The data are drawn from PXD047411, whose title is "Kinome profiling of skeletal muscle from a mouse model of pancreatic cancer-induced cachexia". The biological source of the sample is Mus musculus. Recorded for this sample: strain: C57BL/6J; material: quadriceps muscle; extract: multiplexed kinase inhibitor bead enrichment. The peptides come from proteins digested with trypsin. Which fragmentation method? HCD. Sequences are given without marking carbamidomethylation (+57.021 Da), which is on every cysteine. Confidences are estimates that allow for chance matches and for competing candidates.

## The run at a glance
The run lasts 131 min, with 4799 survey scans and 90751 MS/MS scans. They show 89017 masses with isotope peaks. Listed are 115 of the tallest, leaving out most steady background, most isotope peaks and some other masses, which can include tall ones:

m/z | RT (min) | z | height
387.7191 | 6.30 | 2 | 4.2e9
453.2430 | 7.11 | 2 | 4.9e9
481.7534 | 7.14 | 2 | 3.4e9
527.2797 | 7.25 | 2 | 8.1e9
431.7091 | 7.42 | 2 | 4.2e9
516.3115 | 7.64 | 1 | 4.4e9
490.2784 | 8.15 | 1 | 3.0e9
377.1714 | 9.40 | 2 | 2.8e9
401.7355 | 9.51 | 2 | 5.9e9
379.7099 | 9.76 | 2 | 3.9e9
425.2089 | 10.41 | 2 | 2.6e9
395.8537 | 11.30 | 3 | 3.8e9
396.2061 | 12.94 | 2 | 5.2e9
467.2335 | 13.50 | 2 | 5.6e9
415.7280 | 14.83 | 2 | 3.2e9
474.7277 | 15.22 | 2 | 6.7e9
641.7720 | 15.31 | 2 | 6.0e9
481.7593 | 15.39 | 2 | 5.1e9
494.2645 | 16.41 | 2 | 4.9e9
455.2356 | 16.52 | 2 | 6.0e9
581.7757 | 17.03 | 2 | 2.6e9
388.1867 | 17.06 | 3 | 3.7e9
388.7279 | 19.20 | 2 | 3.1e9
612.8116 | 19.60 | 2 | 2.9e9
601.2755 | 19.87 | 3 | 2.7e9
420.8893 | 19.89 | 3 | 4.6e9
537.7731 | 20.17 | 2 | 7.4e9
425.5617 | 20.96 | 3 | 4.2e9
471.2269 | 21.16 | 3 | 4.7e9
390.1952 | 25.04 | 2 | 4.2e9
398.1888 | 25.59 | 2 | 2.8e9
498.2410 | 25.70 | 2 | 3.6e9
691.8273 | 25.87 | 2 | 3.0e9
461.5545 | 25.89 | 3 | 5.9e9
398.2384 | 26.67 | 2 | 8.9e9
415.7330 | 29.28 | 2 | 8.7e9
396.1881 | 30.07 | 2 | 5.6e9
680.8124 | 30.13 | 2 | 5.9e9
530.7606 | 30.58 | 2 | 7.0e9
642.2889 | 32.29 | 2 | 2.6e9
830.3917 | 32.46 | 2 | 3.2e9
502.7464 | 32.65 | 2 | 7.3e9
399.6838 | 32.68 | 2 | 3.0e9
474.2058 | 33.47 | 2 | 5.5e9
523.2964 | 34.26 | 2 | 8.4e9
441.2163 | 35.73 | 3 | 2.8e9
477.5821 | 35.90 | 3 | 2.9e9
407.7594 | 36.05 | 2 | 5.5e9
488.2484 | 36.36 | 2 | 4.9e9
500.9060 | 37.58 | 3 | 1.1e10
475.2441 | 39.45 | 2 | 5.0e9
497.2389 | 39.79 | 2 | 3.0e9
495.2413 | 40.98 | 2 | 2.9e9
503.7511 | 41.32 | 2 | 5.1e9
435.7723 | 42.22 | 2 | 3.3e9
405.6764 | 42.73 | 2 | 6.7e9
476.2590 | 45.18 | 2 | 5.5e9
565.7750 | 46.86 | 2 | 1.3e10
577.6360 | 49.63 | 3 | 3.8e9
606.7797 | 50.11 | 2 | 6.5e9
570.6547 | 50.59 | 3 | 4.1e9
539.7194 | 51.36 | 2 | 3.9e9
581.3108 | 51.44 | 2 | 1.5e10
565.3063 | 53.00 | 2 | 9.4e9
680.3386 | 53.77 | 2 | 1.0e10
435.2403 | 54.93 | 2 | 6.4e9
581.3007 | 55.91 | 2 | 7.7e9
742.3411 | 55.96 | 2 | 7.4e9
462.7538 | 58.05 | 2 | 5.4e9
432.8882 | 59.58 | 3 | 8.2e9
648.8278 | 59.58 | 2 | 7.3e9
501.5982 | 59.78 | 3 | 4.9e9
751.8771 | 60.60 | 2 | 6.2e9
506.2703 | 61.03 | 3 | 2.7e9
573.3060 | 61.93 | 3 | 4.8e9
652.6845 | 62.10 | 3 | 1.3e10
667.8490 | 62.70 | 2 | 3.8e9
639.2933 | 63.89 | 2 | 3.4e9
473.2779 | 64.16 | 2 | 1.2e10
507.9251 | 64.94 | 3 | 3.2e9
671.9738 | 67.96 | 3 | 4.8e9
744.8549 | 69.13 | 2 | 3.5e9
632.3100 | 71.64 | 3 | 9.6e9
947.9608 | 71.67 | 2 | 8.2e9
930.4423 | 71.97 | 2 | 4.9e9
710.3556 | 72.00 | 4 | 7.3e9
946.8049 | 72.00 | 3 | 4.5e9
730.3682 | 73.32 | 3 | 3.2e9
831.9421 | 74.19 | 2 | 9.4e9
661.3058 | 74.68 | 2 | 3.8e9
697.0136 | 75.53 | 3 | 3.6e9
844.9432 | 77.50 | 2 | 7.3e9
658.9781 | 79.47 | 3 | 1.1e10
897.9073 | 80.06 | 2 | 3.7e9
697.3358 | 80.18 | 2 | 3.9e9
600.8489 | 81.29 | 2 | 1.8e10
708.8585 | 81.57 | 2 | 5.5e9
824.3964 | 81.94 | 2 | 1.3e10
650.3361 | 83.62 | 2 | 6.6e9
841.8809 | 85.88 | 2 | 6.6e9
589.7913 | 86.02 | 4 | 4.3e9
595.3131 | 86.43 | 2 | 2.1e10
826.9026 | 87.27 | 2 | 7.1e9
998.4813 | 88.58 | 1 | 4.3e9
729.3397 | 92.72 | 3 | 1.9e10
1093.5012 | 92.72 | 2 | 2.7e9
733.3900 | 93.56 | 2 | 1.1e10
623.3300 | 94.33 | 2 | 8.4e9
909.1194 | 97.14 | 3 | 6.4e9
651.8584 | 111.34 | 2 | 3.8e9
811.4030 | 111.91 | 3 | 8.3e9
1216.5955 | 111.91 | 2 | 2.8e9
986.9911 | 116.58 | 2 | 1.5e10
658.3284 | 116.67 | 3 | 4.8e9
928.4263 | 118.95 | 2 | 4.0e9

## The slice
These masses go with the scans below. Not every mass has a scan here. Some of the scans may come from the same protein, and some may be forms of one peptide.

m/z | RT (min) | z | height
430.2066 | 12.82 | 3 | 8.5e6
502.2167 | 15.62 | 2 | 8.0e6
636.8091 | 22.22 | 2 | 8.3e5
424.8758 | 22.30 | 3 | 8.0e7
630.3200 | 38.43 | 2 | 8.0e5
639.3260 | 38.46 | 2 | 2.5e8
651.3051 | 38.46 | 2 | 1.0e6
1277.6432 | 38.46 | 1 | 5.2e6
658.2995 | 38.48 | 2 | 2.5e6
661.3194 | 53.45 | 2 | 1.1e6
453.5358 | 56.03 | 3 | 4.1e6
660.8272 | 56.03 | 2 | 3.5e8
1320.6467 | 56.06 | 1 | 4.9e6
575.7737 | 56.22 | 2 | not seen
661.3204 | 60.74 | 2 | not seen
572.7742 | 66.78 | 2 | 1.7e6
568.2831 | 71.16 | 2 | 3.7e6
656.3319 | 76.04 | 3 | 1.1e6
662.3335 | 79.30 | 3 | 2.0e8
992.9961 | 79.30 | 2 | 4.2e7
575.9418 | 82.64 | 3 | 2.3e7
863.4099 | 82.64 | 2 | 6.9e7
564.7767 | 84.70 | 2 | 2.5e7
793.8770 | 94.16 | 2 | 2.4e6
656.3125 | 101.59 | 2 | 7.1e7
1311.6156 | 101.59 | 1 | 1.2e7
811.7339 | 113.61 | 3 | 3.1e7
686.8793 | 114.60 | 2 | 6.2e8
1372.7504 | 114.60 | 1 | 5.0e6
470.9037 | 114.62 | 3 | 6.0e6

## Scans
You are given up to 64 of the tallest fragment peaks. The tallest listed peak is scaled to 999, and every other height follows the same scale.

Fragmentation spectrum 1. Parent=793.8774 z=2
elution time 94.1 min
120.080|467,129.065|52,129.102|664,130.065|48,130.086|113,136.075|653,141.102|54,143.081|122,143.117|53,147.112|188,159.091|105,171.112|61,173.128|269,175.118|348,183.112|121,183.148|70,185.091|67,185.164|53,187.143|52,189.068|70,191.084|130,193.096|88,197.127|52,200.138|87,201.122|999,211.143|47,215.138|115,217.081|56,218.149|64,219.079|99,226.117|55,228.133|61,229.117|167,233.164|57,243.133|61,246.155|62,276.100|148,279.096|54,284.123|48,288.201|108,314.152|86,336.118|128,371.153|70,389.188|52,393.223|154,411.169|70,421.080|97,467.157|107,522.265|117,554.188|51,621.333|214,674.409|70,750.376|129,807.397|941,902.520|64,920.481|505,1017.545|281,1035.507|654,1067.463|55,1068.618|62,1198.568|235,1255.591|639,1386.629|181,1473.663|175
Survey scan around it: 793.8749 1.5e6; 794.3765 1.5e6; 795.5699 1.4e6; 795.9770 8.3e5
Peptide: ISMGYDLGEVEFAR
P(correct): 99%
From: Alpha-actinin-3 (Actn3, O88990)
Ions assigned: 120.080 [immonium F]; 136.075 [immonium Y]; 143.117 [internal-LG-CO]; 171.112 [internal-LG]; 173.128 [a2]; 175.118 [y1]; 183.112 [b2-H2O]; 189.068 [internal-MG]; 191.084 [internal-SM-CO]; 201.122 [b2]; 219.079 [internal-SM]; 229.117 [internal-DL]; 246.155 [y2]; 276.100 [internal-SMG]; 279.096 [internal-YD]; 314.152 [b3-H2O]; 336.118 [internal-GYD]; 389.188 [b4]; 393.223 [y3]; 467.157 [internal-MGYD]; 522.265 [y4]; 621.333 [y5]; 750.376 [y6]; 807.397 [y7]; 920.481 [y8]; 1035.507 [y9]; 1198.568 [y10]; 1255.591 [y11]; 1386.629 [y12]; 1473.663 [y13]

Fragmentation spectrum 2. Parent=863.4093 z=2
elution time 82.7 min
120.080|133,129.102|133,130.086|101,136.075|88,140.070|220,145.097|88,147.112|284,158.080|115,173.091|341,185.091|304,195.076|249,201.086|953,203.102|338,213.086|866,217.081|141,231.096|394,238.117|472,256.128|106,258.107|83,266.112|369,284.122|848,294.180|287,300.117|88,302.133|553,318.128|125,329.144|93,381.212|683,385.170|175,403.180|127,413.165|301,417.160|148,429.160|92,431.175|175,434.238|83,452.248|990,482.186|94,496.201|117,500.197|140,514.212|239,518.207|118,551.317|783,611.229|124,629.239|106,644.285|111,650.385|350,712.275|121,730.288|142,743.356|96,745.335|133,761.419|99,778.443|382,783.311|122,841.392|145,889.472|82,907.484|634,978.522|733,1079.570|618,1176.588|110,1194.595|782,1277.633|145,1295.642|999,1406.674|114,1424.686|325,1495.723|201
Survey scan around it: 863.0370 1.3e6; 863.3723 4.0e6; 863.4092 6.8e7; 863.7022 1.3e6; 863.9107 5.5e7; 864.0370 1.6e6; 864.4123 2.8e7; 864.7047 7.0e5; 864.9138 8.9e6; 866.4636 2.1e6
Peptide: ETAETDTAEQVVASFK
P(correct): 99%
From: Alpha-actinin-3 (Actn3, O88990)
Ions assigned: 120.080 [immonium F]; 129.102 [y1-H2O]; 130.086 [y1-NH3]; 145.097 [internal-TA-CO]; 147.112 [y1]; 173.091 [internal-TA]; 201.086 [internal-AE]; 203.102 [a2]; 213.086 [b2-H2O]; 217.081 [internal-TD]; 231.096 [b2]; 258.107 [internal-EQ]; 284.122 [b3-H2O]; 294.180 [y2]; 300.117 [internal-TDT-H2O]; 302.133 [b3]; 318.128 [internal-TDT]; 329.144 [internal-AEQ]; 381.212 [y3]; 403.180 [a4]; 413.165 [b4-H2O]; 417.160 [internal-AETD]; 431.175 [b4]; 434.238 [y4-H2O]; 452.248 [y4]; 514.212 [b5-H2O]; 551.317 [y5]; 629.239 [b6-H2O]; 650.385 [y6]; 730.288 [b7-H2O]; 761.419 [y7-NH3]; 778.443 [y7]; 889.472 [y8-H2O]; 907.484 [y8]; 978.522 [y9]; 1079.570 [y10]; 1176.588 [y11-H2O]; 1194.595 [y11]; 1277.633 [y12-H2O]; 1295.642 [y12]; 1406.674 [y13-H2O]; 1424.686 [y13]; 1495.723 [y14]

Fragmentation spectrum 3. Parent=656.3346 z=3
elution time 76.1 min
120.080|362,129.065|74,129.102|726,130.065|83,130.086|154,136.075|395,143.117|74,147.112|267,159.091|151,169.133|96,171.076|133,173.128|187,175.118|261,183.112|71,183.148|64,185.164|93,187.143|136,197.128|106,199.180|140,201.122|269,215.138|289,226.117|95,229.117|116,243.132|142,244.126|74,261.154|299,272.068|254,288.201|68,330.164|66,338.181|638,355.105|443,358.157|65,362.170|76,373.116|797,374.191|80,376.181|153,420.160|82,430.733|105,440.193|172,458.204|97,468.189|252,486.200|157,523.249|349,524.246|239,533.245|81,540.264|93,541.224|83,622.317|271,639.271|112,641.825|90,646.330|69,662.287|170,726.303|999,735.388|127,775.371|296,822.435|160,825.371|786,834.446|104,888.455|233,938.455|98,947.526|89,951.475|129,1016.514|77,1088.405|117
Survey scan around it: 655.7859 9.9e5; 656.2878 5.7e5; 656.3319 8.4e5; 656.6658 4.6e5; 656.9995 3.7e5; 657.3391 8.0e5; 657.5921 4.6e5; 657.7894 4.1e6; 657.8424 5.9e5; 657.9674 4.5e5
Peptide: LEGD[Dehydrated]HQLLQESLVFDNK
P(correct): 85%
Lower-ranked matches: another sequence or form - 15%
From: Alpha-actinin-3 (Actn3, O88990)
Ions assigned: 120.080 [immonium F]; 129.102 [y1-H2O]; 130.086 [y1-NH3]; 147.112 [y1]; 215.138 [a2]; 243.132 [b2]; 244.126 [y2-NH3]; 261.154 [y2]; 330.164 [internal-ESL]; 362.170 [internal-VFD]; 376.181 [y3]; 420.160 [internal-GD[Dehydrated]HQ]; 523.249 [y4]; 622.317 [y5]; 662.287 [b6]; 775.371 [b7]; 822.435 [y7]; 888.455 [b8]; 951.475 [y8]; 1016.514 [b9]

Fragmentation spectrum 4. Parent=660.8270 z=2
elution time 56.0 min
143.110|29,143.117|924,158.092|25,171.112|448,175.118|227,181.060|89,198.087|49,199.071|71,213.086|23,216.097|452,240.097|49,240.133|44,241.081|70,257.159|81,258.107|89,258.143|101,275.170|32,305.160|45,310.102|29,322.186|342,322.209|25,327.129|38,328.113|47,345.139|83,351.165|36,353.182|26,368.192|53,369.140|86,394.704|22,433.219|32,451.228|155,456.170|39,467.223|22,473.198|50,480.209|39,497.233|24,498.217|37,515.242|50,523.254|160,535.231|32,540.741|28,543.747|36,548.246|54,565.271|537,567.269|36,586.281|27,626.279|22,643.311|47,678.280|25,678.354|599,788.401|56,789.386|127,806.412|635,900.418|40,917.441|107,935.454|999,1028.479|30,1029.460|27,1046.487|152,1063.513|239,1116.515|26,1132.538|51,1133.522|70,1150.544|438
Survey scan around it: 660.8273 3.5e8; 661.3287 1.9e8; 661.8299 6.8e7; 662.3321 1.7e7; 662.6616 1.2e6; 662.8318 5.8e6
Peptide: GLSQEQLNEFR
P(correct): 99%
From: Alpha-actinin-3 (Actn3, O88990)
Ions assigned: 143.117 [a2]; 158.092 [y1-NH3]; 171.112 [b2]; 175.118 [y1]; 198.087 [internal-SQ-H2O]; 216.097 [internal-SQ]; 240.097 [internal-QE-H2O]; 240.133 [b3-H2O]; 258.107 [internal-QE]; 258.143 [b3]; 305.160 [y2-NH3]; 322.186 [y2]; 327.129 [internal-SQE-H2O]; 345.139 [internal-SQE]; 368.192 [b4-H2O]; 394.704 [y6-H2O^2]; 433.219 [y3-H2O]; 451.228 [y3]; 473.198 [internal-SQEQ]; 497.233 [b5-H2O]; 498.217 [b5-NH3]; 515.242 [b5]; 523.254 [y8-H2O^2]; 548.246 [y4-NH3]; 565.271 [y4]; 626.279 [b6-NH3]; 678.354 [y5]; 788.401 [y6-H2O]; 789.386 [y6-NH3]; 806.412 [y6]; 917.441 [y7-H2O]; 935.454 [y7]; 1046.487 [y8-NH3]; 1063.513 [y8]; 1132.538 [y9-H2O]; 1133.522 [y9-NH3]; 1150.544 [y9]

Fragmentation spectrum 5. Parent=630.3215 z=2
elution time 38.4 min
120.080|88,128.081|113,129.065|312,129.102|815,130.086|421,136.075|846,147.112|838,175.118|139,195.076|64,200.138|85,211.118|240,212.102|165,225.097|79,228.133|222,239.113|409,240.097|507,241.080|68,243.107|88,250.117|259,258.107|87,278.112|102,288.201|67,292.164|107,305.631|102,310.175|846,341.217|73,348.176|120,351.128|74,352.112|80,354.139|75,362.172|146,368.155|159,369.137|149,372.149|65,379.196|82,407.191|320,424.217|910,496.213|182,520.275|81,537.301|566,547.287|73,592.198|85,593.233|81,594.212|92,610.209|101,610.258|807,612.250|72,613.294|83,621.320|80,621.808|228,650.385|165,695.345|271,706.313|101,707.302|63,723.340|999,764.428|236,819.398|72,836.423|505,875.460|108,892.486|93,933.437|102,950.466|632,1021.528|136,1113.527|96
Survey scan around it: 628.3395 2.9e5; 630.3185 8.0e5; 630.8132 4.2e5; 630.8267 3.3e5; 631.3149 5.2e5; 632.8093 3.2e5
Peptide: QQE[Dehydrated]QNIINYK
P(correct): 80%
Lower-ranked matches: another sequence or form - 20%
From: Alpha-actinin-3 (Actn3, O88990), if the peptide is right
Ions assigned: 129.102 [y1-H2O]; 130.086 [y1-NH3]; 136.075 [immonium Y]; 147.112 [y1]; 200.138 [internal-NI-CO]; 228.133 [internal-NI]; 239.113 [b2-H2O]; 240.097 [b2-NH3]; 243.107 [internal-QN]; 250.117 [internal-NY-CO]; 278.112 [internal-NY]; 292.164 [y2-H2O]; 310.175 [y2]; 341.217 [internal-NII]; 351.128 [b3-NH3]; 354.139 [internal-E[Dehydrated]QN]; 368.155 [b3]; 407.191 [y3-NH3]; 424.217 [y3]; 496.213 [b4]; 520.275 [y4-NH3]; 537.301 [y4]; 593.233 [b5-NH3]; 610.258 [b5]; 621.320 [p-H2O^2]; 621.808 [p-NH3^2]; 650.385 [y5]; 695.345 [a6]; 706.313 [b6-NH3]; 723.340 [b6]; 764.428 [y6]; 819.398 [b7-NH3]; 836.423 [b7]; 875.460 [y7-NH3]; 892.486 [y7]; 933.437 [b8-NH3]; 950.466 [b8]; 1113.527 [b9]

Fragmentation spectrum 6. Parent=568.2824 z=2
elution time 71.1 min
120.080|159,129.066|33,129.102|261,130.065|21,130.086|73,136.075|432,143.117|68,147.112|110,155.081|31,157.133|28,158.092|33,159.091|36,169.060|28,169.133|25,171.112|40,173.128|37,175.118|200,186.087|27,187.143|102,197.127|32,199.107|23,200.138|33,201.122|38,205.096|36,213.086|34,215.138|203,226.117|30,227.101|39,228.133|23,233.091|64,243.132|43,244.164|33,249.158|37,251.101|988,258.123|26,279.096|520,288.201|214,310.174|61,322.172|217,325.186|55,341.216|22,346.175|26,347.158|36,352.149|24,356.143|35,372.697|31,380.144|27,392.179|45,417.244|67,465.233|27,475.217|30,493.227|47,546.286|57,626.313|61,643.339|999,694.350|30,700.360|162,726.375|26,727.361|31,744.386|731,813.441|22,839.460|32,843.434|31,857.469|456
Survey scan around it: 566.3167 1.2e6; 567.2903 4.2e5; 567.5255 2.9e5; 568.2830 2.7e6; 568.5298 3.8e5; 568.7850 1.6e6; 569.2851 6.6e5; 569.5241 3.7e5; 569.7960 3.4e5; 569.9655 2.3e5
Peptide: N[Deamidated]YITPEELR
P(correct): 98%
From: Alpha-actinin-3 (Actn3, O88990)
Ions assigned: 136.075 [immonium Y]; 158.092 [y1-NH3]; 171.112 [internal-TP-CO]; 175.118 [y1]; 187.143 [internal-IT-CO]; 197.127 [internal-IT-H2O]; 199.107 [internal-TP]; 215.138 [internal-IT]; 227.101 [internal-PE]; 243.132 [internal-EL]; 251.101 [a2]; 279.096 [b2]; 288.201 [y2]; 322.172 [y5^2]; 356.143 [internal-PEE]; 372.697 [y6^2]; 392.179 [b3]; 417.244 [y3]; 465.233 [a4]; 475.217 [b4-H2O]; 493.227 [b4]; 546.286 [y4]; 626.313 [y5-NH3]; 643.339 [y5]; 726.375 [y6-H2O]; 727.361 [y6-NH3]; 744.386 [y6]; 839.460 [y7-H2O]; 857.469 [y7]

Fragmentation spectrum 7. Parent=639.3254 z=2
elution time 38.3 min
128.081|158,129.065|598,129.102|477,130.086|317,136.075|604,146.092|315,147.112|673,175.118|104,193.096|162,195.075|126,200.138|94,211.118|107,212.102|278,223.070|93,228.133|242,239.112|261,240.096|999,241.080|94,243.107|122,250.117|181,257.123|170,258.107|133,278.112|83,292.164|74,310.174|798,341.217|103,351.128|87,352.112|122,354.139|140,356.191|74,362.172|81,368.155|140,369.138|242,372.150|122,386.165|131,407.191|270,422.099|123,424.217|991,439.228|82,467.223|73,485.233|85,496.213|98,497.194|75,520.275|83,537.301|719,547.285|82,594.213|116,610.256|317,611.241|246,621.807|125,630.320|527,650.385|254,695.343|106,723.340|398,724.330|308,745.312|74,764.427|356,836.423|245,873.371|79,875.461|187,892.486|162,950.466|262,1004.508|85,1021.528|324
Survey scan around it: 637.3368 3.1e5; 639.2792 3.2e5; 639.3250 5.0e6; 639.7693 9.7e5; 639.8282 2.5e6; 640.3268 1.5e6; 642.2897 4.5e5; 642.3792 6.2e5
Peptide: QQEQNIINYK
P(correct): 99%
From: Alpha-actinin-3 (Actn3, O88990)
Ions assigned: 129.102 [y1-H2O]; 130.086 [y1-NH3]; 136.075 [immonium Y]; 147.112 [y1]; 200.138 [internal-NI-CO]; 228.133 [internal-NI]; 239.112 [b2-H2O]; 240.096 [b2-NH3]; 243.107 [internal-QN]; 250.117 [internal-NY-CO]; 257.123 [b2]; 258.107 [internal-QE]; 278.112 [internal-NY]; 292.164 [y2-H2O]; 310.174 [y2]; 341.217 [internal-NII]; 354.139 [internal-EQN-H2O]; 356.191 [internal-QNI]; 368.155 [b3-H2O]; 369.138 [b3-NH3]; 372.150 [internal-EQN]; 386.165 [b3]; 407.191 [y3-NH3]; 424.217 [y3]; 485.233 [internal-EQNI]; 496.213 [b4-H2O]; 497.194 [b4-NH3]; 520.275 [y4-NH3]; 537.301 [y4]; 610.256 [b5-H2O]; 611.241 [b5-NH3]; 630.320 [p-H2O^2]; 650.385 [y5]; 723.340 [b6-H2O]; 724.330 [b6-NH3]; 764.427 [y6]; 836.423 [b7-H2O]; 875.461 [y7-NH3]; 892.486 [y7]; 950.466 [b8-H2O]; 1004.508 [y8-NH3]; 1021.528 [y8]

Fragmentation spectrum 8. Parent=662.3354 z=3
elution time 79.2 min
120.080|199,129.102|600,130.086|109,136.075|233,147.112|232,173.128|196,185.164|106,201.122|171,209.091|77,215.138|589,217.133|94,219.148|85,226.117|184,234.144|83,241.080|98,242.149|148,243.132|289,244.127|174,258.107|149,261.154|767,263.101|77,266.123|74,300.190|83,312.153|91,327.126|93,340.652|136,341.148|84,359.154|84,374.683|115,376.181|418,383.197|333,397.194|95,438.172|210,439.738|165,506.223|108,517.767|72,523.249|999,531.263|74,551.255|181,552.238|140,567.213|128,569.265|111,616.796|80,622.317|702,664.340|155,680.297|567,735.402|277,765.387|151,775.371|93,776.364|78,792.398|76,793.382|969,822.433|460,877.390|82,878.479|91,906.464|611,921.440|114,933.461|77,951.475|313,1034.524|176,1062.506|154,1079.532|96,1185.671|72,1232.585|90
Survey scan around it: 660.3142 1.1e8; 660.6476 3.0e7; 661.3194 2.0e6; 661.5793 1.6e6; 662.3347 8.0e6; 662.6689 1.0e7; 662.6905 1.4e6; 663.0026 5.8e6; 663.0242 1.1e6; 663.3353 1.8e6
Compared with scan 3, this peptide measures about 18.00 Da heavier. The peaks in common include scan 3's b2, y1, y2, y3, y4, y5, y7 and y8. Moved by the same mass: that scan's b6 to 680.297, b7 to 793.382, b8 to 906.464, b9 to 1034.524.
Peptide: LEGDHQLLQESLVFDNK
P(correct): 99%
From: Alpha-actinin-3 (Actn3, O88990)
Ions assigned: 120.080 [immonium F]; 129.102 [y1-H2O]; 130.086 [y1-NH3]; 147.112 [y1]; 173.128 [internal-SL-CO]; 201.122 [internal-SL]; 215.138 [a2]; 242.149 [internal-QL]; 243.132 [b2]; 244.127 [y2-NH3]; 258.107 [internal-QE]; 261.154 [y2]; 263.101 [internal-FD]; 266.123 [internal-HQ]; 300.190 [internal-SLV]; 340.652 [b6^2]; 359.154 [y3-NH3]; 376.181 [y3]; 397.194 [b7^2]; 438.172 [internal-GDHQ]; 506.223 [y4-NH3]; 517.767 [b9^2]; 523.249 [y4]; 531.263 [y9-H2O^2]; 552.238 [b5]; 616.796 [b11-H2O^2]; 622.317 [y5]; 680.297 [b6]; 735.402 [y6]; 765.387 [a7]; 775.371 [b7-H2O]; 793.382 [b7]; 822.433 [y7]; 906.464 [b8]; 933.461 [y8-H2O]; 951.475 [y8]; 1034.524 [b9]; 1062.506 [y9-NH3]; 1079.532 [y9]; 1232.585 [b11-H2O]

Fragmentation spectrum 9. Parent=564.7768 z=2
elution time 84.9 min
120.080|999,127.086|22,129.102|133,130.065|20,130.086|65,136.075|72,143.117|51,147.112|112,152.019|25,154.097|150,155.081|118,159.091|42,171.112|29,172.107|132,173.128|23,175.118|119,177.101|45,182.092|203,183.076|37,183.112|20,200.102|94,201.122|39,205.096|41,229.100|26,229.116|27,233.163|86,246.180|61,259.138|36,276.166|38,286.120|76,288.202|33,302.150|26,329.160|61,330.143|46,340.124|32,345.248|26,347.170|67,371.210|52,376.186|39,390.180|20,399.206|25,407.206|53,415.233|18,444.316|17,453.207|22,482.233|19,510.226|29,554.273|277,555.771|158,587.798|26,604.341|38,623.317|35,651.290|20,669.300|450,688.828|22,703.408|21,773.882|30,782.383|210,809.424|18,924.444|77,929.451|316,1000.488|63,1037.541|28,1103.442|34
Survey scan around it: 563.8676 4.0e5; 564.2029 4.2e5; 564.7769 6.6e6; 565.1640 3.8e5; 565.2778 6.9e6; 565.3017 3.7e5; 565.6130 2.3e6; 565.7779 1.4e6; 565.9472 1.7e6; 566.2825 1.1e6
Peptide: QAFIDFMTR
P(correct): 99%
From: Alpha-actinin-3 (Actn3, O88990)
Ions assigned: 120.080 [immonium F]; 172.107 [a2]; 175.118 [y1]; 182.092 [b2-H2O]; 183.076 [b2-NH3]; 200.102 [b2]; 201.122 [internal-ID-CO]; 229.116 [internal-ID]; 259.138 [y2-NH3]; 276.166 [y2]; 329.160 [b3-H2O]; 330.143 [b3-NH3]; 347.170 [b3]; 376.186 [internal-FID]; 390.180 [y3-NH3]; 407.206 [y3]; 554.273 [y4]; 555.771 [p-H2O^2]; 651.290 [y5-H2O]; 669.300 [y5]; 782.383 [y6]; 929.451 [y7]; 1000.488 [y8]

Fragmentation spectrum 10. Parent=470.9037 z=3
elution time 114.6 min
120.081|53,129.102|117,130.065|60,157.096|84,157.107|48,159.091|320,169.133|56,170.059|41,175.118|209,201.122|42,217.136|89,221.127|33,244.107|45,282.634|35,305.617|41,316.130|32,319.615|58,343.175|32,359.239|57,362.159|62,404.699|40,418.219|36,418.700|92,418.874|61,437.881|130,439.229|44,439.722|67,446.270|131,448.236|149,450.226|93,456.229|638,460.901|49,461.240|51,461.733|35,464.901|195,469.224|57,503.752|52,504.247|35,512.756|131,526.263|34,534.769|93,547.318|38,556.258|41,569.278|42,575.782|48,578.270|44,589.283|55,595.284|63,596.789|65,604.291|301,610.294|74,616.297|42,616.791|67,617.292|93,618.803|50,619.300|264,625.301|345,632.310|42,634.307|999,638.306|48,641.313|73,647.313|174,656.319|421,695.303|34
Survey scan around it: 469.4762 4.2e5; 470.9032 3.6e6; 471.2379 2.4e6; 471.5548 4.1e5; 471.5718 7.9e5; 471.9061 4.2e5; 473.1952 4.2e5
Peptide: VGWEQLLTSIAR with a calcium ion in place of two protons (+37.947 Da) (unlocalised)
P(correct): 90%
From: Alpha-actinin-3 (Actn3, O88990)
Ions assigned: 129.102 [a2]; 157.096 [b2]; 157.107 [y1-H2O]; 159.091 [immonium W]; 175.118 [y1]; 343.175 [b3]; 359.239 [y3]; 418.874 [y10^3]; 437.881 [y11^3]; 446.270 [y4]; 464.901 [p-H2O^3]; 534.769 [y9^2]; 547.318 [y5]; 618.803 [y10-H2O^2]; 619.300 [y10-NH3^2]; 647.313 [y11-H2O^2]; 656.319 [y11^2]

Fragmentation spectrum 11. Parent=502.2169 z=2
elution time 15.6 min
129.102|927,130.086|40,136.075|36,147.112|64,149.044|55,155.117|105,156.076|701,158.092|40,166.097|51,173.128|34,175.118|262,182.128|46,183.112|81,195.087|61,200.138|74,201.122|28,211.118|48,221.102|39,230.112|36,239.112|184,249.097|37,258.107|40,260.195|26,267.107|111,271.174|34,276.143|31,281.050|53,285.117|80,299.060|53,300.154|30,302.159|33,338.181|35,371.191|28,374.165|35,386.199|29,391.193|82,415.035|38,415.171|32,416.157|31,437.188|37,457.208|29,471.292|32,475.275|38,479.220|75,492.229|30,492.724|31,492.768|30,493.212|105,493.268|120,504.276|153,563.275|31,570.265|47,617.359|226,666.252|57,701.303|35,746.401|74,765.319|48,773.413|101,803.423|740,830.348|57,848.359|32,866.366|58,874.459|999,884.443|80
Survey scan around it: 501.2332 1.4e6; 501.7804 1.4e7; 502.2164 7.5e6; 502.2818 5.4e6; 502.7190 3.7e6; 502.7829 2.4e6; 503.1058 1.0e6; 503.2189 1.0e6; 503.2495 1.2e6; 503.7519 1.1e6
Peptide: HTVYSMEH
P(correct): 99%
From: Alpha-actinin-3 (Actn3, O88990)
Ions assigned: 136.075 [immonium Y]; 156.076 [y1]; 211.118 [a2]; 221.102 [b2-H2O]; 239.112 [b2]; 267.107 [y2-H2O]; 285.117 [y2]; 338.181 [b3]; 416.157 [y3]; 493.212 [p-H2O^2]; 570.265 [b5-H2O]; 666.252 [y5]; 701.303 [b6-H2O]; 765.319 [y6]; 830.348 [b7-H2O]; 848.359 [b7]; 866.366 [y7]

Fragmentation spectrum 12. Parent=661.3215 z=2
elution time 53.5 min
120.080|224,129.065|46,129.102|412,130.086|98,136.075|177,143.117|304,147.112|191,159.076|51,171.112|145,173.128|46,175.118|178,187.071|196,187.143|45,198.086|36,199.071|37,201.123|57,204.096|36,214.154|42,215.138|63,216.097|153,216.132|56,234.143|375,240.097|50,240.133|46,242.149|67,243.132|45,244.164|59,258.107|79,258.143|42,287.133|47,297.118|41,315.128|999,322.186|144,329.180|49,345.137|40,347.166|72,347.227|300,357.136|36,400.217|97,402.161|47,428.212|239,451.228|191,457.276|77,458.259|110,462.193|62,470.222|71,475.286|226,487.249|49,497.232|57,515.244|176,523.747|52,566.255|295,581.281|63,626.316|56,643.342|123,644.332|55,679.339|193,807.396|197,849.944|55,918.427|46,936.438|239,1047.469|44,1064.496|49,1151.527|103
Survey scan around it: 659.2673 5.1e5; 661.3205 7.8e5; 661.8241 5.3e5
Compared with scan 4, the neutral mass is about 0.99 Da heavier. The peaks in common include that scan's b2, b3, b5, y1, y2 and y3. Shifted by that mass: scan 4's y4 to 566.255, y5 to 679.339, y6 to 807.396, y7 to 936.438, y8 to 1064.496.
Peptide: GLSQEQLN[Deamidated]EFR
P(correct): 99%
From: Alpha-actinin-3 (Actn3, O88990)
Ions assigned: 120.080 [immonium F]; 143.117 [a2]; 171.112 [b2]; 175.118 [y1]; 240.133 [b3-H2O]; 258.143 [b3]; 322.186 [y2]; 329.180 [internal-LSQ]; 345.137 [internal-SQE]; 451.228 [y3]; 487.249 [a5]; 497.232 [b5-H2O]; 515.244 [b5]; 523.747 [y8-H2O^2]; 566.255 [y4]; 679.339 [y5]; 807.396 [y6]; 918.427 [y7-H2O]; 936.438 [y7]; 1047.469 [y8-NH3]; 1064.496 [y8]; 1151.527 [y9]

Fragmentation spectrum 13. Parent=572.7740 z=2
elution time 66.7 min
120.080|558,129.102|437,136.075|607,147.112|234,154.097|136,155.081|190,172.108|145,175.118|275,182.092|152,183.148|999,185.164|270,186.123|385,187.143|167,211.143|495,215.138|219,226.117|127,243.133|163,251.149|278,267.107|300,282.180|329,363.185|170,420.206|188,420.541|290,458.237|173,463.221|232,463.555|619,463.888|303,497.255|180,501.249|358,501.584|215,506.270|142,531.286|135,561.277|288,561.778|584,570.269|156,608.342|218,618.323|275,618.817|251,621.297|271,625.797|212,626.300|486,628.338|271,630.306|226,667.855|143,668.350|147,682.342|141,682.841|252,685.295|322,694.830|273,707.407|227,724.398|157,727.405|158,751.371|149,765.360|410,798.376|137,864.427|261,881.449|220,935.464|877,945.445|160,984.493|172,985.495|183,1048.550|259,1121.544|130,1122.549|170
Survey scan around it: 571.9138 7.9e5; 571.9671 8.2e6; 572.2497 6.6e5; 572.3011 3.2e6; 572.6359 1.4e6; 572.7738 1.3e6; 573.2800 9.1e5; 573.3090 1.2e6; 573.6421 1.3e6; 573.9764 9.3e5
Compared with scan 9, this peptide measures about 15.99 Da heavier. The peaks in common include scan 9's y1. Moved by the same mass: that scan's y4 to 570.269, y5 to 685.295, y6 to 798.376, y7 to 945.445.
Peptide: QAFIDFM[Oxidation]TR
P(correct): 90%
From: Alpha-actinin-3 (Actn3, O88990)
Ions assigned: 120.080 [immonium F]; 172.108 [a2]; 175.118 [y1]; 182.092 [b2-H2O]; 506.270 [y4-CH4SO]; 570.269 [y4]; 621.297 [y5-CH4SO]; 685.295 [y5]; 798.376 [y6]; 881.449 [y7-CH4SO]; 945.445 [y7]

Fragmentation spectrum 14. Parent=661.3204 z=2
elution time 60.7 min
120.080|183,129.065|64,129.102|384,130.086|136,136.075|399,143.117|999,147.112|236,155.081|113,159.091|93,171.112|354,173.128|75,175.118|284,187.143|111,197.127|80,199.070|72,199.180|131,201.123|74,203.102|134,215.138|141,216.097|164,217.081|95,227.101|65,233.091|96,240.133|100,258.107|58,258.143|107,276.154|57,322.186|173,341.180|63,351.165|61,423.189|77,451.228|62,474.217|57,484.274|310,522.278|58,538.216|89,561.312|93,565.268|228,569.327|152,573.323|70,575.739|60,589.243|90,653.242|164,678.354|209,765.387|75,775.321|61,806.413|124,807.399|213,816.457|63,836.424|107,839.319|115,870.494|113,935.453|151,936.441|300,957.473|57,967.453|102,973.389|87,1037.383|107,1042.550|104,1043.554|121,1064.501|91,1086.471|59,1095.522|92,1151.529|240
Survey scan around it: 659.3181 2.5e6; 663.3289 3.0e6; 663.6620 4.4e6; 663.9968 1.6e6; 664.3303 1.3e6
The same precursor as scan 12, but 7 min later. A modification may sit on another residue here, which would move the fragments between the two sites. Recurring here: scan 12's b2, b3, y1, y2, y3, y8 and y9.
Peptide: GLSQ[Deamidated]EQLNEFR
P(correct): 55%
Lower-ranked matches: GLSQEQ[Deamidated]LNEFR - 40%
The site of the modification is ambiguous.
From: Alpha-actinin-3 (Actn3, O88990)
Ions assigned (best match): 120.080 [immonium F]; 143.117 [a2]; 171.112 [b2]; 175.118 [y1]; 240.133 [b3-H2O]; 258.143 [b3]; 322.186 [y2]; 451.228 [y3]; 565.268 [y4]; 678.354 [y5]; 806.413 [y6]; 935.453 [y7]; 1064.501 [y8]; 1151.529 [y9]

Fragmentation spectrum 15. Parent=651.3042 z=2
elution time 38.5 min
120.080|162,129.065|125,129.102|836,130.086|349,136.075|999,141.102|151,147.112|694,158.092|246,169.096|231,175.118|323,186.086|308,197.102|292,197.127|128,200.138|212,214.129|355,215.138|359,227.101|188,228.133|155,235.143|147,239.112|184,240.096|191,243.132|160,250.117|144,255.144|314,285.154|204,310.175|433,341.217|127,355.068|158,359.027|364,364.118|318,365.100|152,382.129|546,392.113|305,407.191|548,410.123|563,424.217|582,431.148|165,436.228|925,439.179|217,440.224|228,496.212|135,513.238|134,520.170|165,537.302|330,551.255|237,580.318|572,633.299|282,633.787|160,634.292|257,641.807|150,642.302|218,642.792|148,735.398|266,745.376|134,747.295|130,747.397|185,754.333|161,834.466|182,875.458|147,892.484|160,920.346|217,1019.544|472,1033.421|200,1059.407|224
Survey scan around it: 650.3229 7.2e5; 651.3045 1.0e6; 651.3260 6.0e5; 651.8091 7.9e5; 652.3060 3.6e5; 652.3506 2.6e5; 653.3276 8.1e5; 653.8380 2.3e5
Compared with scan 7, the neutral mass is about 23.96 Da heavier. Shared peaks include scan 7's y1, y2, y3, y4 and y7. Shifted by that mass: that scan's b3 to 410.123.
Peptide: QQEQNIINYK, carrying an aluminium ion in place of three protons (+23.958 Da) at an undetermined site
P(correct): 90%
From: Alpha-actinin-3 (Actn3, O88990)
Ions assigned: 129.102 [y1-H2O]; 130.086 [y1-NH3]; 136.075 [immonium Y]; 147.112 [y1]; 239.112 [b2-H2O]; 240.096 [b2-NH3]; 310.175 [y2]; 341.217 [internal-NII]; 382.129 [a3]; 392.113 [b3-H2O]; 407.191 [y3-NH3]; 410.123 [b3]; 424.217 [y3]; 520.170 [b4-H2O]; 537.302 [y4]; 642.302 [p-H2O^2]; 642.792 [p-NH3^2]; 747.295 [b6-H2O]; 747.397 [y6-NH3]; 875.458 [y7-NH3]; 892.484 [y7]

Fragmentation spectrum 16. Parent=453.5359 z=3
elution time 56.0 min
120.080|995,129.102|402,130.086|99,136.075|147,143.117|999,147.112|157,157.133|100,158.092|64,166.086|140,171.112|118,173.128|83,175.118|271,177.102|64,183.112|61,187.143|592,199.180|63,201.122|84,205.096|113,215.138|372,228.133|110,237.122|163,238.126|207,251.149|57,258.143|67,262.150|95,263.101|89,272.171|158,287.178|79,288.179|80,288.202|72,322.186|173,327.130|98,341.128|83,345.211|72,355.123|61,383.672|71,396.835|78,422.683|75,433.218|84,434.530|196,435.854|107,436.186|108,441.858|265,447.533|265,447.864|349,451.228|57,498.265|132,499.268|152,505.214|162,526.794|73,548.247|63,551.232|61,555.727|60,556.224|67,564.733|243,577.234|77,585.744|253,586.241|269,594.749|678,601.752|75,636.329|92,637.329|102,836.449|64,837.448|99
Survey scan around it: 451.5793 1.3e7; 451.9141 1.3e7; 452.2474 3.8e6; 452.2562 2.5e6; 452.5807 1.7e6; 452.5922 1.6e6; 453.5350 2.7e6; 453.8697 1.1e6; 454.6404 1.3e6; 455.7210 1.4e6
Relative to scan 4, the neutral mass is about 37.95 Da heavier. The peaks in common include that scan's b2, b3, y1, y2 and y3.
Peptide: GLSQEQLNEFR plus a calcium ion in place of two protons (+37.947 Da), site not determined
P(correct): 90%
From: Alpha-actinin-3 (Actn3, O88990)
Ions assigned: 120.080 [immonium F]; 143.117 [a2]; 158.092 [y1-NH3]; 171.112 [b2]; 173.128 [internal-LS-CO]; 175.118 [y1]; 183.112 [internal-LS-H2O]; 201.122 [internal-LS]; 228.133 [internal-LN]; 258.143 [b3]; 322.186 [y2]; 396.835 [y9^3]; 433.218 [y3-H2O]; 434.530 [y10^3]; 447.533 [p-H2O^3]; 447.864 [p-NH3^3]; 451.228 [y3]; 548.247 [y4-NH3]; 551.232 [y8^2]; 585.744 [y9-H2O^2]; 586.241 [y9-NH3^2]; 594.749 [y9^2]

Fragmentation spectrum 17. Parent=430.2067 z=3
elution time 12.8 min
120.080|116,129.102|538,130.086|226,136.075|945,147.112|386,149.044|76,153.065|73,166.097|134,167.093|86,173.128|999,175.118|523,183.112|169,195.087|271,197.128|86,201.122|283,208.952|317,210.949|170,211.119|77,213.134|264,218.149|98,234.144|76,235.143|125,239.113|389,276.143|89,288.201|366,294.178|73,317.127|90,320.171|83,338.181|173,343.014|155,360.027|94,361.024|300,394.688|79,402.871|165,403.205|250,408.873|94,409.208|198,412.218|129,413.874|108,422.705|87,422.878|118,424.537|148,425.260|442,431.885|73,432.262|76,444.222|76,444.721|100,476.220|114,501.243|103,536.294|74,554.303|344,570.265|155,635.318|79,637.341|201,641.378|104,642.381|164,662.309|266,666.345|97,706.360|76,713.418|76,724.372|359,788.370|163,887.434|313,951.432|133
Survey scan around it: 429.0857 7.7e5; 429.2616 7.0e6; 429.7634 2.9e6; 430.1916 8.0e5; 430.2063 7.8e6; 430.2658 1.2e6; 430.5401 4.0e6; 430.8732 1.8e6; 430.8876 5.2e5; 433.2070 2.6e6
Compared with scan 11, this peptide measures about 285.18 Da heavier. Recurring here: scan 11's b2 and b3. Moved by the same mass: scan 11's y5 to 951.432 (y7 here).
Peptide: HTVYSM[Oxidation]EHIR
P(correct): 99%
From: Alpha-actinin-3 (Actn3, O88990)
Ions assigned: 136.075 [immonium Y]; 175.118 [y1]; 211.119 [a2]; 213.134 [y3^2]; 239.113 [b2]; 288.201 [y2]; 320.171 [b3-H2O]; 338.181 [b3]; 394.688 [y6^2]; 408.873 [p-CH4SO^3]; 425.260 [y3]; 444.222 [y7-CH4SO^2]; 476.220 [y7^2]; 501.243 [b4]; 536.294 [y4-H2O]; 554.303 [y4]; 570.265 [b5-H2O]; 637.341 [y5-CH4SO]; 724.372 [y6-CH4SO]; 788.370 [y6]; 887.434 [y7-CH4SO]; 951.432 [y7]

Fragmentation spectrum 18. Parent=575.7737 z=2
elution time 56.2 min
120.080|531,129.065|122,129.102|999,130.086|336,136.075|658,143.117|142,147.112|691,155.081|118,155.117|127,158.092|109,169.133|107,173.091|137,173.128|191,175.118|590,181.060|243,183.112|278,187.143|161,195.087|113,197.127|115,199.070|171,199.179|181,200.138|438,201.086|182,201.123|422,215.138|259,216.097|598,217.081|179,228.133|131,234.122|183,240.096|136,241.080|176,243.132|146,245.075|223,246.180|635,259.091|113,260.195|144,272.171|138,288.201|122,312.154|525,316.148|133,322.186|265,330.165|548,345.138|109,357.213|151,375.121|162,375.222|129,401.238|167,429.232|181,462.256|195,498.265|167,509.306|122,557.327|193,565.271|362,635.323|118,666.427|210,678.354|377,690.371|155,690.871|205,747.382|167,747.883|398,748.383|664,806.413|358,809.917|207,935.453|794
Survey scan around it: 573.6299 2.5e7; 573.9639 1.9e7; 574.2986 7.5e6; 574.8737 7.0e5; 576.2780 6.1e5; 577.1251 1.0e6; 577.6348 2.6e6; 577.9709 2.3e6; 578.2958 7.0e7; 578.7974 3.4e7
Compared with scan 4, this peptide measures about 170.11 Da lighter. Recurring here: that scan's y1, y2, y4, y5, y6 and y7. Moved by the same mass: that scan's b5 to 345.138 (b3 here).
Peptide: SQEQLNEFR
P(correct): 99%
From: Alpha-actinin-3 (Actn3, O88990)
Ions assigned: 120.080 [immonium F]; 158.092 [y1-NH3]; 175.118 [y1]; 199.070 [b2-NH3]; 216.097 [b2]; 322.186 [y2]; 345.138 [b3]; 565.271 [y4]; 678.354 [y5]; 806.413 [y6]; 935.453 [y7]

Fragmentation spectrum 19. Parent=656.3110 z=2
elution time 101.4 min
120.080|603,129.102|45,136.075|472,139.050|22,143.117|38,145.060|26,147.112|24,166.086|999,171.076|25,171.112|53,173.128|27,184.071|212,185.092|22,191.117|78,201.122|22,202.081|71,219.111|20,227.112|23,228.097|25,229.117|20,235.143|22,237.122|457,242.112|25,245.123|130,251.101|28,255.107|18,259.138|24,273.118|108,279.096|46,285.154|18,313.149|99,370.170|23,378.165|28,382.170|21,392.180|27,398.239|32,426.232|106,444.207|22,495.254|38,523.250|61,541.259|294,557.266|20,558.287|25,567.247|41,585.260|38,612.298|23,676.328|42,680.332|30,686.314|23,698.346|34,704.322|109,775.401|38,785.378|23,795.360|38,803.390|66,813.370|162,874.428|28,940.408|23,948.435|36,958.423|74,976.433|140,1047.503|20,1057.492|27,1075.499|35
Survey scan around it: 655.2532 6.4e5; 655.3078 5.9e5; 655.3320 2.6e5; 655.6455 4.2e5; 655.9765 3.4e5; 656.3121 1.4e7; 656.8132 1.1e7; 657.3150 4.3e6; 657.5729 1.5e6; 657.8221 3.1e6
Peptide: GSGAPSGALDYVAF
P(correct): 99%
From: Alpha-actinin-3 (Actn3, O88990)
Ions assigned: 120.080 [immonium F]; 136.075 [immonium Y]; 143.117 [internal-VA-CO]; 145.060 [b2]; 166.086 [y1]; 171.112 [internal-VA]; 184.071 [b3-H2O]; 185.092 [internal-PS]; 201.122 [internal-LD-CO]; 202.081 [b3]; 219.111 [y2-H2O]; 229.117 [internal-LD]; 237.122 [y2]; 242.112 [internal-PSG]; 245.123 [a4]; 251.101 [internal-DY-CO]; 255.107 [b4-H2O]; 273.118 [b4]; 279.096 [internal-DY]; 313.149 [internal-SGAP]; 370.170 [b5]; 378.165 [internal-DYV]; 392.180 [internal-LDY]; 426.232 [internal-PSGAL]; 541.259 [internal-PSGALD]; 557.266 [a8]; 567.247 [b8-H2O]; 585.260 [b8]; 680.332 [b9-H2O]; 698.346 [b9]; 785.378 [a10]; 795.360 [b10-H2O]; 813.370 [b10]; 948.435 [a11]; 958.423 [b11-H2O]; 976.433 [b11]; 1047.503 [a12]; 1057.492 [b12-H2O]; 1075.499 [b12]

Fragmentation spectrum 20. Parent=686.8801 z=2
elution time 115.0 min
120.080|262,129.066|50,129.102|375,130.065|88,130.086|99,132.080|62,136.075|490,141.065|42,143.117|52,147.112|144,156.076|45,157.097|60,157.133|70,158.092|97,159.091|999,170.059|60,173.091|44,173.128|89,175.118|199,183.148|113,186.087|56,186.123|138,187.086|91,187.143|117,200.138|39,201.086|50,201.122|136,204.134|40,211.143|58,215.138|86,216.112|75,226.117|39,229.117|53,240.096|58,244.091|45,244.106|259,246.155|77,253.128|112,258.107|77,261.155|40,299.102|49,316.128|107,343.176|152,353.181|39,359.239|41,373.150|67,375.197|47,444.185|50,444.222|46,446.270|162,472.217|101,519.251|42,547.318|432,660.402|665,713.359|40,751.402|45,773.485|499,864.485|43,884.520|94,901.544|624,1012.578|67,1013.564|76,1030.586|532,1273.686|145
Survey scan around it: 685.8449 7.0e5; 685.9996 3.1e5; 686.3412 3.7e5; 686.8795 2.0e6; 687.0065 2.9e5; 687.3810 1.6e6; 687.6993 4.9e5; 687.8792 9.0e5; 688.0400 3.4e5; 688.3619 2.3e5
Against scan 10, this peptide measures about 37.94 Da lighter. Shared peaks include that scan's b2, b3, y1, y3, y4 and y5.
Peptide: VGWEQLLTSIAR
P(correct): 99%
From: Alpha-actinin-3 (Actn3, O88990)
Ions assigned: 129.102 [a2]; 157.097 [b2]; 158.092 [y1-NH3]; 159.091 [immonium W]; 173.128 [internal-SI-CO]; 175.118 [y1]; 187.143 [internal-LT-CO]; 201.122 [internal-SI]; 215.138 [internal-LT]; 216.112 [internal-GW-CO]; 240.096 [internal-EQ-H2O]; 244.106 [internal-GW]; 246.155 [y2]; 258.107 [internal-EQ]; 316.128 [internal-WE]; 343.176 [b3]; 359.239 [y3]; 373.150 [internal-GWE]; 444.185 [internal-WEQ]; 444.222 [a4]; 446.270 [y4]; 472.217 [b4]; 547.318 [y5]; 660.402 [y6]; 713.359 [b6]; 773.485 [y7]; 884.520 [y8-NH3]; 901.544 [y8]; 1012.578 [y9-H2O]; 1013.564 [y9-NH3]; 1030.586 [y9]; 1273.686 [y11]

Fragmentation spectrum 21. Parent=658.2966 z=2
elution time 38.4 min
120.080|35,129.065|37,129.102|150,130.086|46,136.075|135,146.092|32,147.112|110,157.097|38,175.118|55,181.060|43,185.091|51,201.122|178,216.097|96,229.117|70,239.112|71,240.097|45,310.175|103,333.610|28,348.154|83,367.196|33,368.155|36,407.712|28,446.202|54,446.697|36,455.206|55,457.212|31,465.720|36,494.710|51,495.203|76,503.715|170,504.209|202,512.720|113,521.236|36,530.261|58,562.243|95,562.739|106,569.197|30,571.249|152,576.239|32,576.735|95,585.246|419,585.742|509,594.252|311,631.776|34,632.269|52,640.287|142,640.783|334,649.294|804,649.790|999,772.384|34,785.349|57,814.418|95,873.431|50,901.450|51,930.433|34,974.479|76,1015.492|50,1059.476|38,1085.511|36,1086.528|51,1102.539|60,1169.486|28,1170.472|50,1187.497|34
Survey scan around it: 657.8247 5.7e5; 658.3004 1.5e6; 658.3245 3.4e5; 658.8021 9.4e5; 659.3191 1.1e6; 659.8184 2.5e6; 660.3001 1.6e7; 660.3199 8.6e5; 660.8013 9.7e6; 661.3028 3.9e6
Peptide: none found

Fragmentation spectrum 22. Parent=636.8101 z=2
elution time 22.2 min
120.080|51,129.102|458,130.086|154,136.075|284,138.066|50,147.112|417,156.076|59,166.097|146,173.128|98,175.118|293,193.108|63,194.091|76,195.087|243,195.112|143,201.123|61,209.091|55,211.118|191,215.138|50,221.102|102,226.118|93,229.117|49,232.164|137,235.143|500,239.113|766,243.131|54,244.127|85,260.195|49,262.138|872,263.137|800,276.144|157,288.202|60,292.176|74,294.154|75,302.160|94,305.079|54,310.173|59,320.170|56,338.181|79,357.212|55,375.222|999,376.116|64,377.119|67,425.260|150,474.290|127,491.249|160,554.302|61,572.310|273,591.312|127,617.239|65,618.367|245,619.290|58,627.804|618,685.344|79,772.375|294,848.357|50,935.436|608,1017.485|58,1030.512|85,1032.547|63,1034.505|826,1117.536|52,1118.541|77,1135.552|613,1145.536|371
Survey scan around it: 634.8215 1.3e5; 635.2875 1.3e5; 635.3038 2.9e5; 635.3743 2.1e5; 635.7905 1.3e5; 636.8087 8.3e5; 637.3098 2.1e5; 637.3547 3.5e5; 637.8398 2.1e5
Relative to scan 17, the neutral mass is about 15.99 Da lighter. The peaks in common include scan 17's b2, b3, y1, y2, y3 and y4. Shifted by that mass: that scan's y6 to 772.375, y7 to 935.436.
Peptide: HTVYSMEHIR
P(correct): 99%
From: Alpha-actinin-3 (Actn3, O88990)
Ions assigned: 136.075 [immonium Y]; 175.118 [y1]; 211.118 [a2]; 221.102 [b2-H2O]; 239.113 [b2]; 288.202 [y2]; 320.170 [b3-H2O]; 338.181 [b3]; 425.260 [y3]; 554.302 [y4]; 627.804 [p-H2O^2]; 685.344 [y5]; 772.375 [y6]; 848.357 [b7]; 935.436 [y7]; 1017.485 [y8-NH3]; 1034.505 [y8]; 1117.536 [y9-H2O]; 1135.552 [y9]

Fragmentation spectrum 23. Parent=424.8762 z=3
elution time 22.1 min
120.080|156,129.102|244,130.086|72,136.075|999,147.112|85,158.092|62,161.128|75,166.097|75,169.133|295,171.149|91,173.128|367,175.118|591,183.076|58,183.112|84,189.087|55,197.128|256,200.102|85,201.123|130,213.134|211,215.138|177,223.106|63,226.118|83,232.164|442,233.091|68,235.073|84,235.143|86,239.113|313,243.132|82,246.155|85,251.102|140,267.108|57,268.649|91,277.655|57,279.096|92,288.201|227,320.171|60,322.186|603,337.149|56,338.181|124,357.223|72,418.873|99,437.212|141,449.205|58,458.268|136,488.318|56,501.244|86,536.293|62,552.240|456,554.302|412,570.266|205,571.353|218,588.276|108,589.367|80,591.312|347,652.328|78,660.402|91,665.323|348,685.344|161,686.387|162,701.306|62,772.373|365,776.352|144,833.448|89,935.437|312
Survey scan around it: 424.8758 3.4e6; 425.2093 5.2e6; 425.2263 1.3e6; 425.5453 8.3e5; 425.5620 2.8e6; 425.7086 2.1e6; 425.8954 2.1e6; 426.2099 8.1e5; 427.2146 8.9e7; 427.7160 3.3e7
Same neutral mass as scan 22, at another charge and at about the same time. Shared peaks include that scan's b2, b3, y1, y2, y4, y5, y6 and y7.
Peptide: HTVYSMEHIR
P(correct): 99%
From: Alpha-actinin-3 (Actn3, O88990)
Ions assigned: 136.075 [immonium Y]; 158.092 [y1-NH3]; 173.128 [internal-TV-CO]; 175.118 [y1]; 183.112 [internal-TV-H2O]; 201.123 [internal-TV]; 213.134 [y3^2]; 223.106 [internal-YS-CO]; 233.091 [internal-YS-H2O]; 239.113 [b2]; 251.102 [internal-YS]; 267.108 [internal-EH]; 268.649 [y4-H2O^2]; 277.655 [y4^2]; 288.201 [y2]; 320.171 [b3-H2O]; 338.181 [b3]; 418.873 [p-H2O^3]; 501.244 [b4]; 536.293 [y4-H2O]; 554.302 [y4]; 570.266 [b5-H2O]; 588.276 [b5]; 685.344 [y5]; 701.306 [b6-H2O]; 772.373 [y6]; 935.437 [y7]

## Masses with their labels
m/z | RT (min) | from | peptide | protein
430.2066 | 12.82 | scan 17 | HTVYSM[Oxidation]EHIR | Actn3
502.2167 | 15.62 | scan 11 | HTVYSMEH | Actn3
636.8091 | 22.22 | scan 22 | HTVYSMEHIR | Actn3
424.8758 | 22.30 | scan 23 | HTVYSMEHIR | Actn3
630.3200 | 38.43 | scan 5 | QQE[Dehydrated]QNIINYK (uncertain) | Actn3, if the peptide is right
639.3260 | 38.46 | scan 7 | QQEQNIINYK | Actn3
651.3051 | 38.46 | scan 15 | QQEQNIINYK with an aluminium ion in place of three protons (+23.958 Da) (unlocalised) | Actn3
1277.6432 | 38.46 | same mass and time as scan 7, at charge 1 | QQEQNIINYK | Actn3
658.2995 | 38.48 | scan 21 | unknown | -
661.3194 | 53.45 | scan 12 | GLSQEQLN[Deamidated]EFR | Actn3
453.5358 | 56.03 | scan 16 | GLSQEQLNEFR with a calcium ion in place of two protons (+37.947 Da); the site is not settled | Actn3
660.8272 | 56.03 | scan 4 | GLSQEQLNEFR | Actn3
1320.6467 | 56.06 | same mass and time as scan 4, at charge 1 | GLSQEQLNEFR | Actn3
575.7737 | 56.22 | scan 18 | SQEQLNEFR | Actn3
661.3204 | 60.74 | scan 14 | GLSQ[Deamidated]EQLNEFR (site uncertain) | Actn3
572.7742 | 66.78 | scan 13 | QAFIDFM[Oxidation]TR | Actn3
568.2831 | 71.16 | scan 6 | N[Deamidated]YITPEELR | Actn3
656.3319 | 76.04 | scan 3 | LEGD[Dehydrated]HQLLQESLVFDNK | Actn3
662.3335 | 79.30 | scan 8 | LEGDHQLLQESLVFDNK | Actn3
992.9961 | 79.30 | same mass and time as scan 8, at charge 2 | LEGDHQLLQESLVFDNK | Actn3
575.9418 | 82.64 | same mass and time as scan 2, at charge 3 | ETAETDTAEQVVASFK | Actn3
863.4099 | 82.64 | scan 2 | ETAETDTAEQVVASFK | Actn3
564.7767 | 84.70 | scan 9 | QAFIDFMTR | Actn3
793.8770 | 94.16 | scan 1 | ISMGYDLGEVEFAR | Actn3
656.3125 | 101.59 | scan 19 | GSGAPSGALDYVAF | Actn3
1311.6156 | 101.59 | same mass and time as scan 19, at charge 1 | GSGAPSGALDYVAF | Actn3
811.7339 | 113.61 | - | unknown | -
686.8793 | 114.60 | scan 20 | VGWEQLLTSIAR | Actn3
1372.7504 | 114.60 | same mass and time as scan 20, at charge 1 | VGWEQLLTSIAR | Actn3
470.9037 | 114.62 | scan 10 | VGWEQLLTSIAR, carrying a calcium ion in place of two protons (+37.947 Da) at an undetermined site | Actn3

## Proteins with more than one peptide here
- Scans 1, 2, 3, 4, 6, 7, 8, 9, 10, 11, 12, 13, 14, 15, 16, 17, 18, 19, 20, 22 and 23: 12 peptides of Alpha-actinin-3 (Actn3, O88990). These scans cover residues 686-695, 701-739, 755-765, 789-802, 818-842, 849-857 and 877-890 of its 900 residues. Scan 5 may belong here too.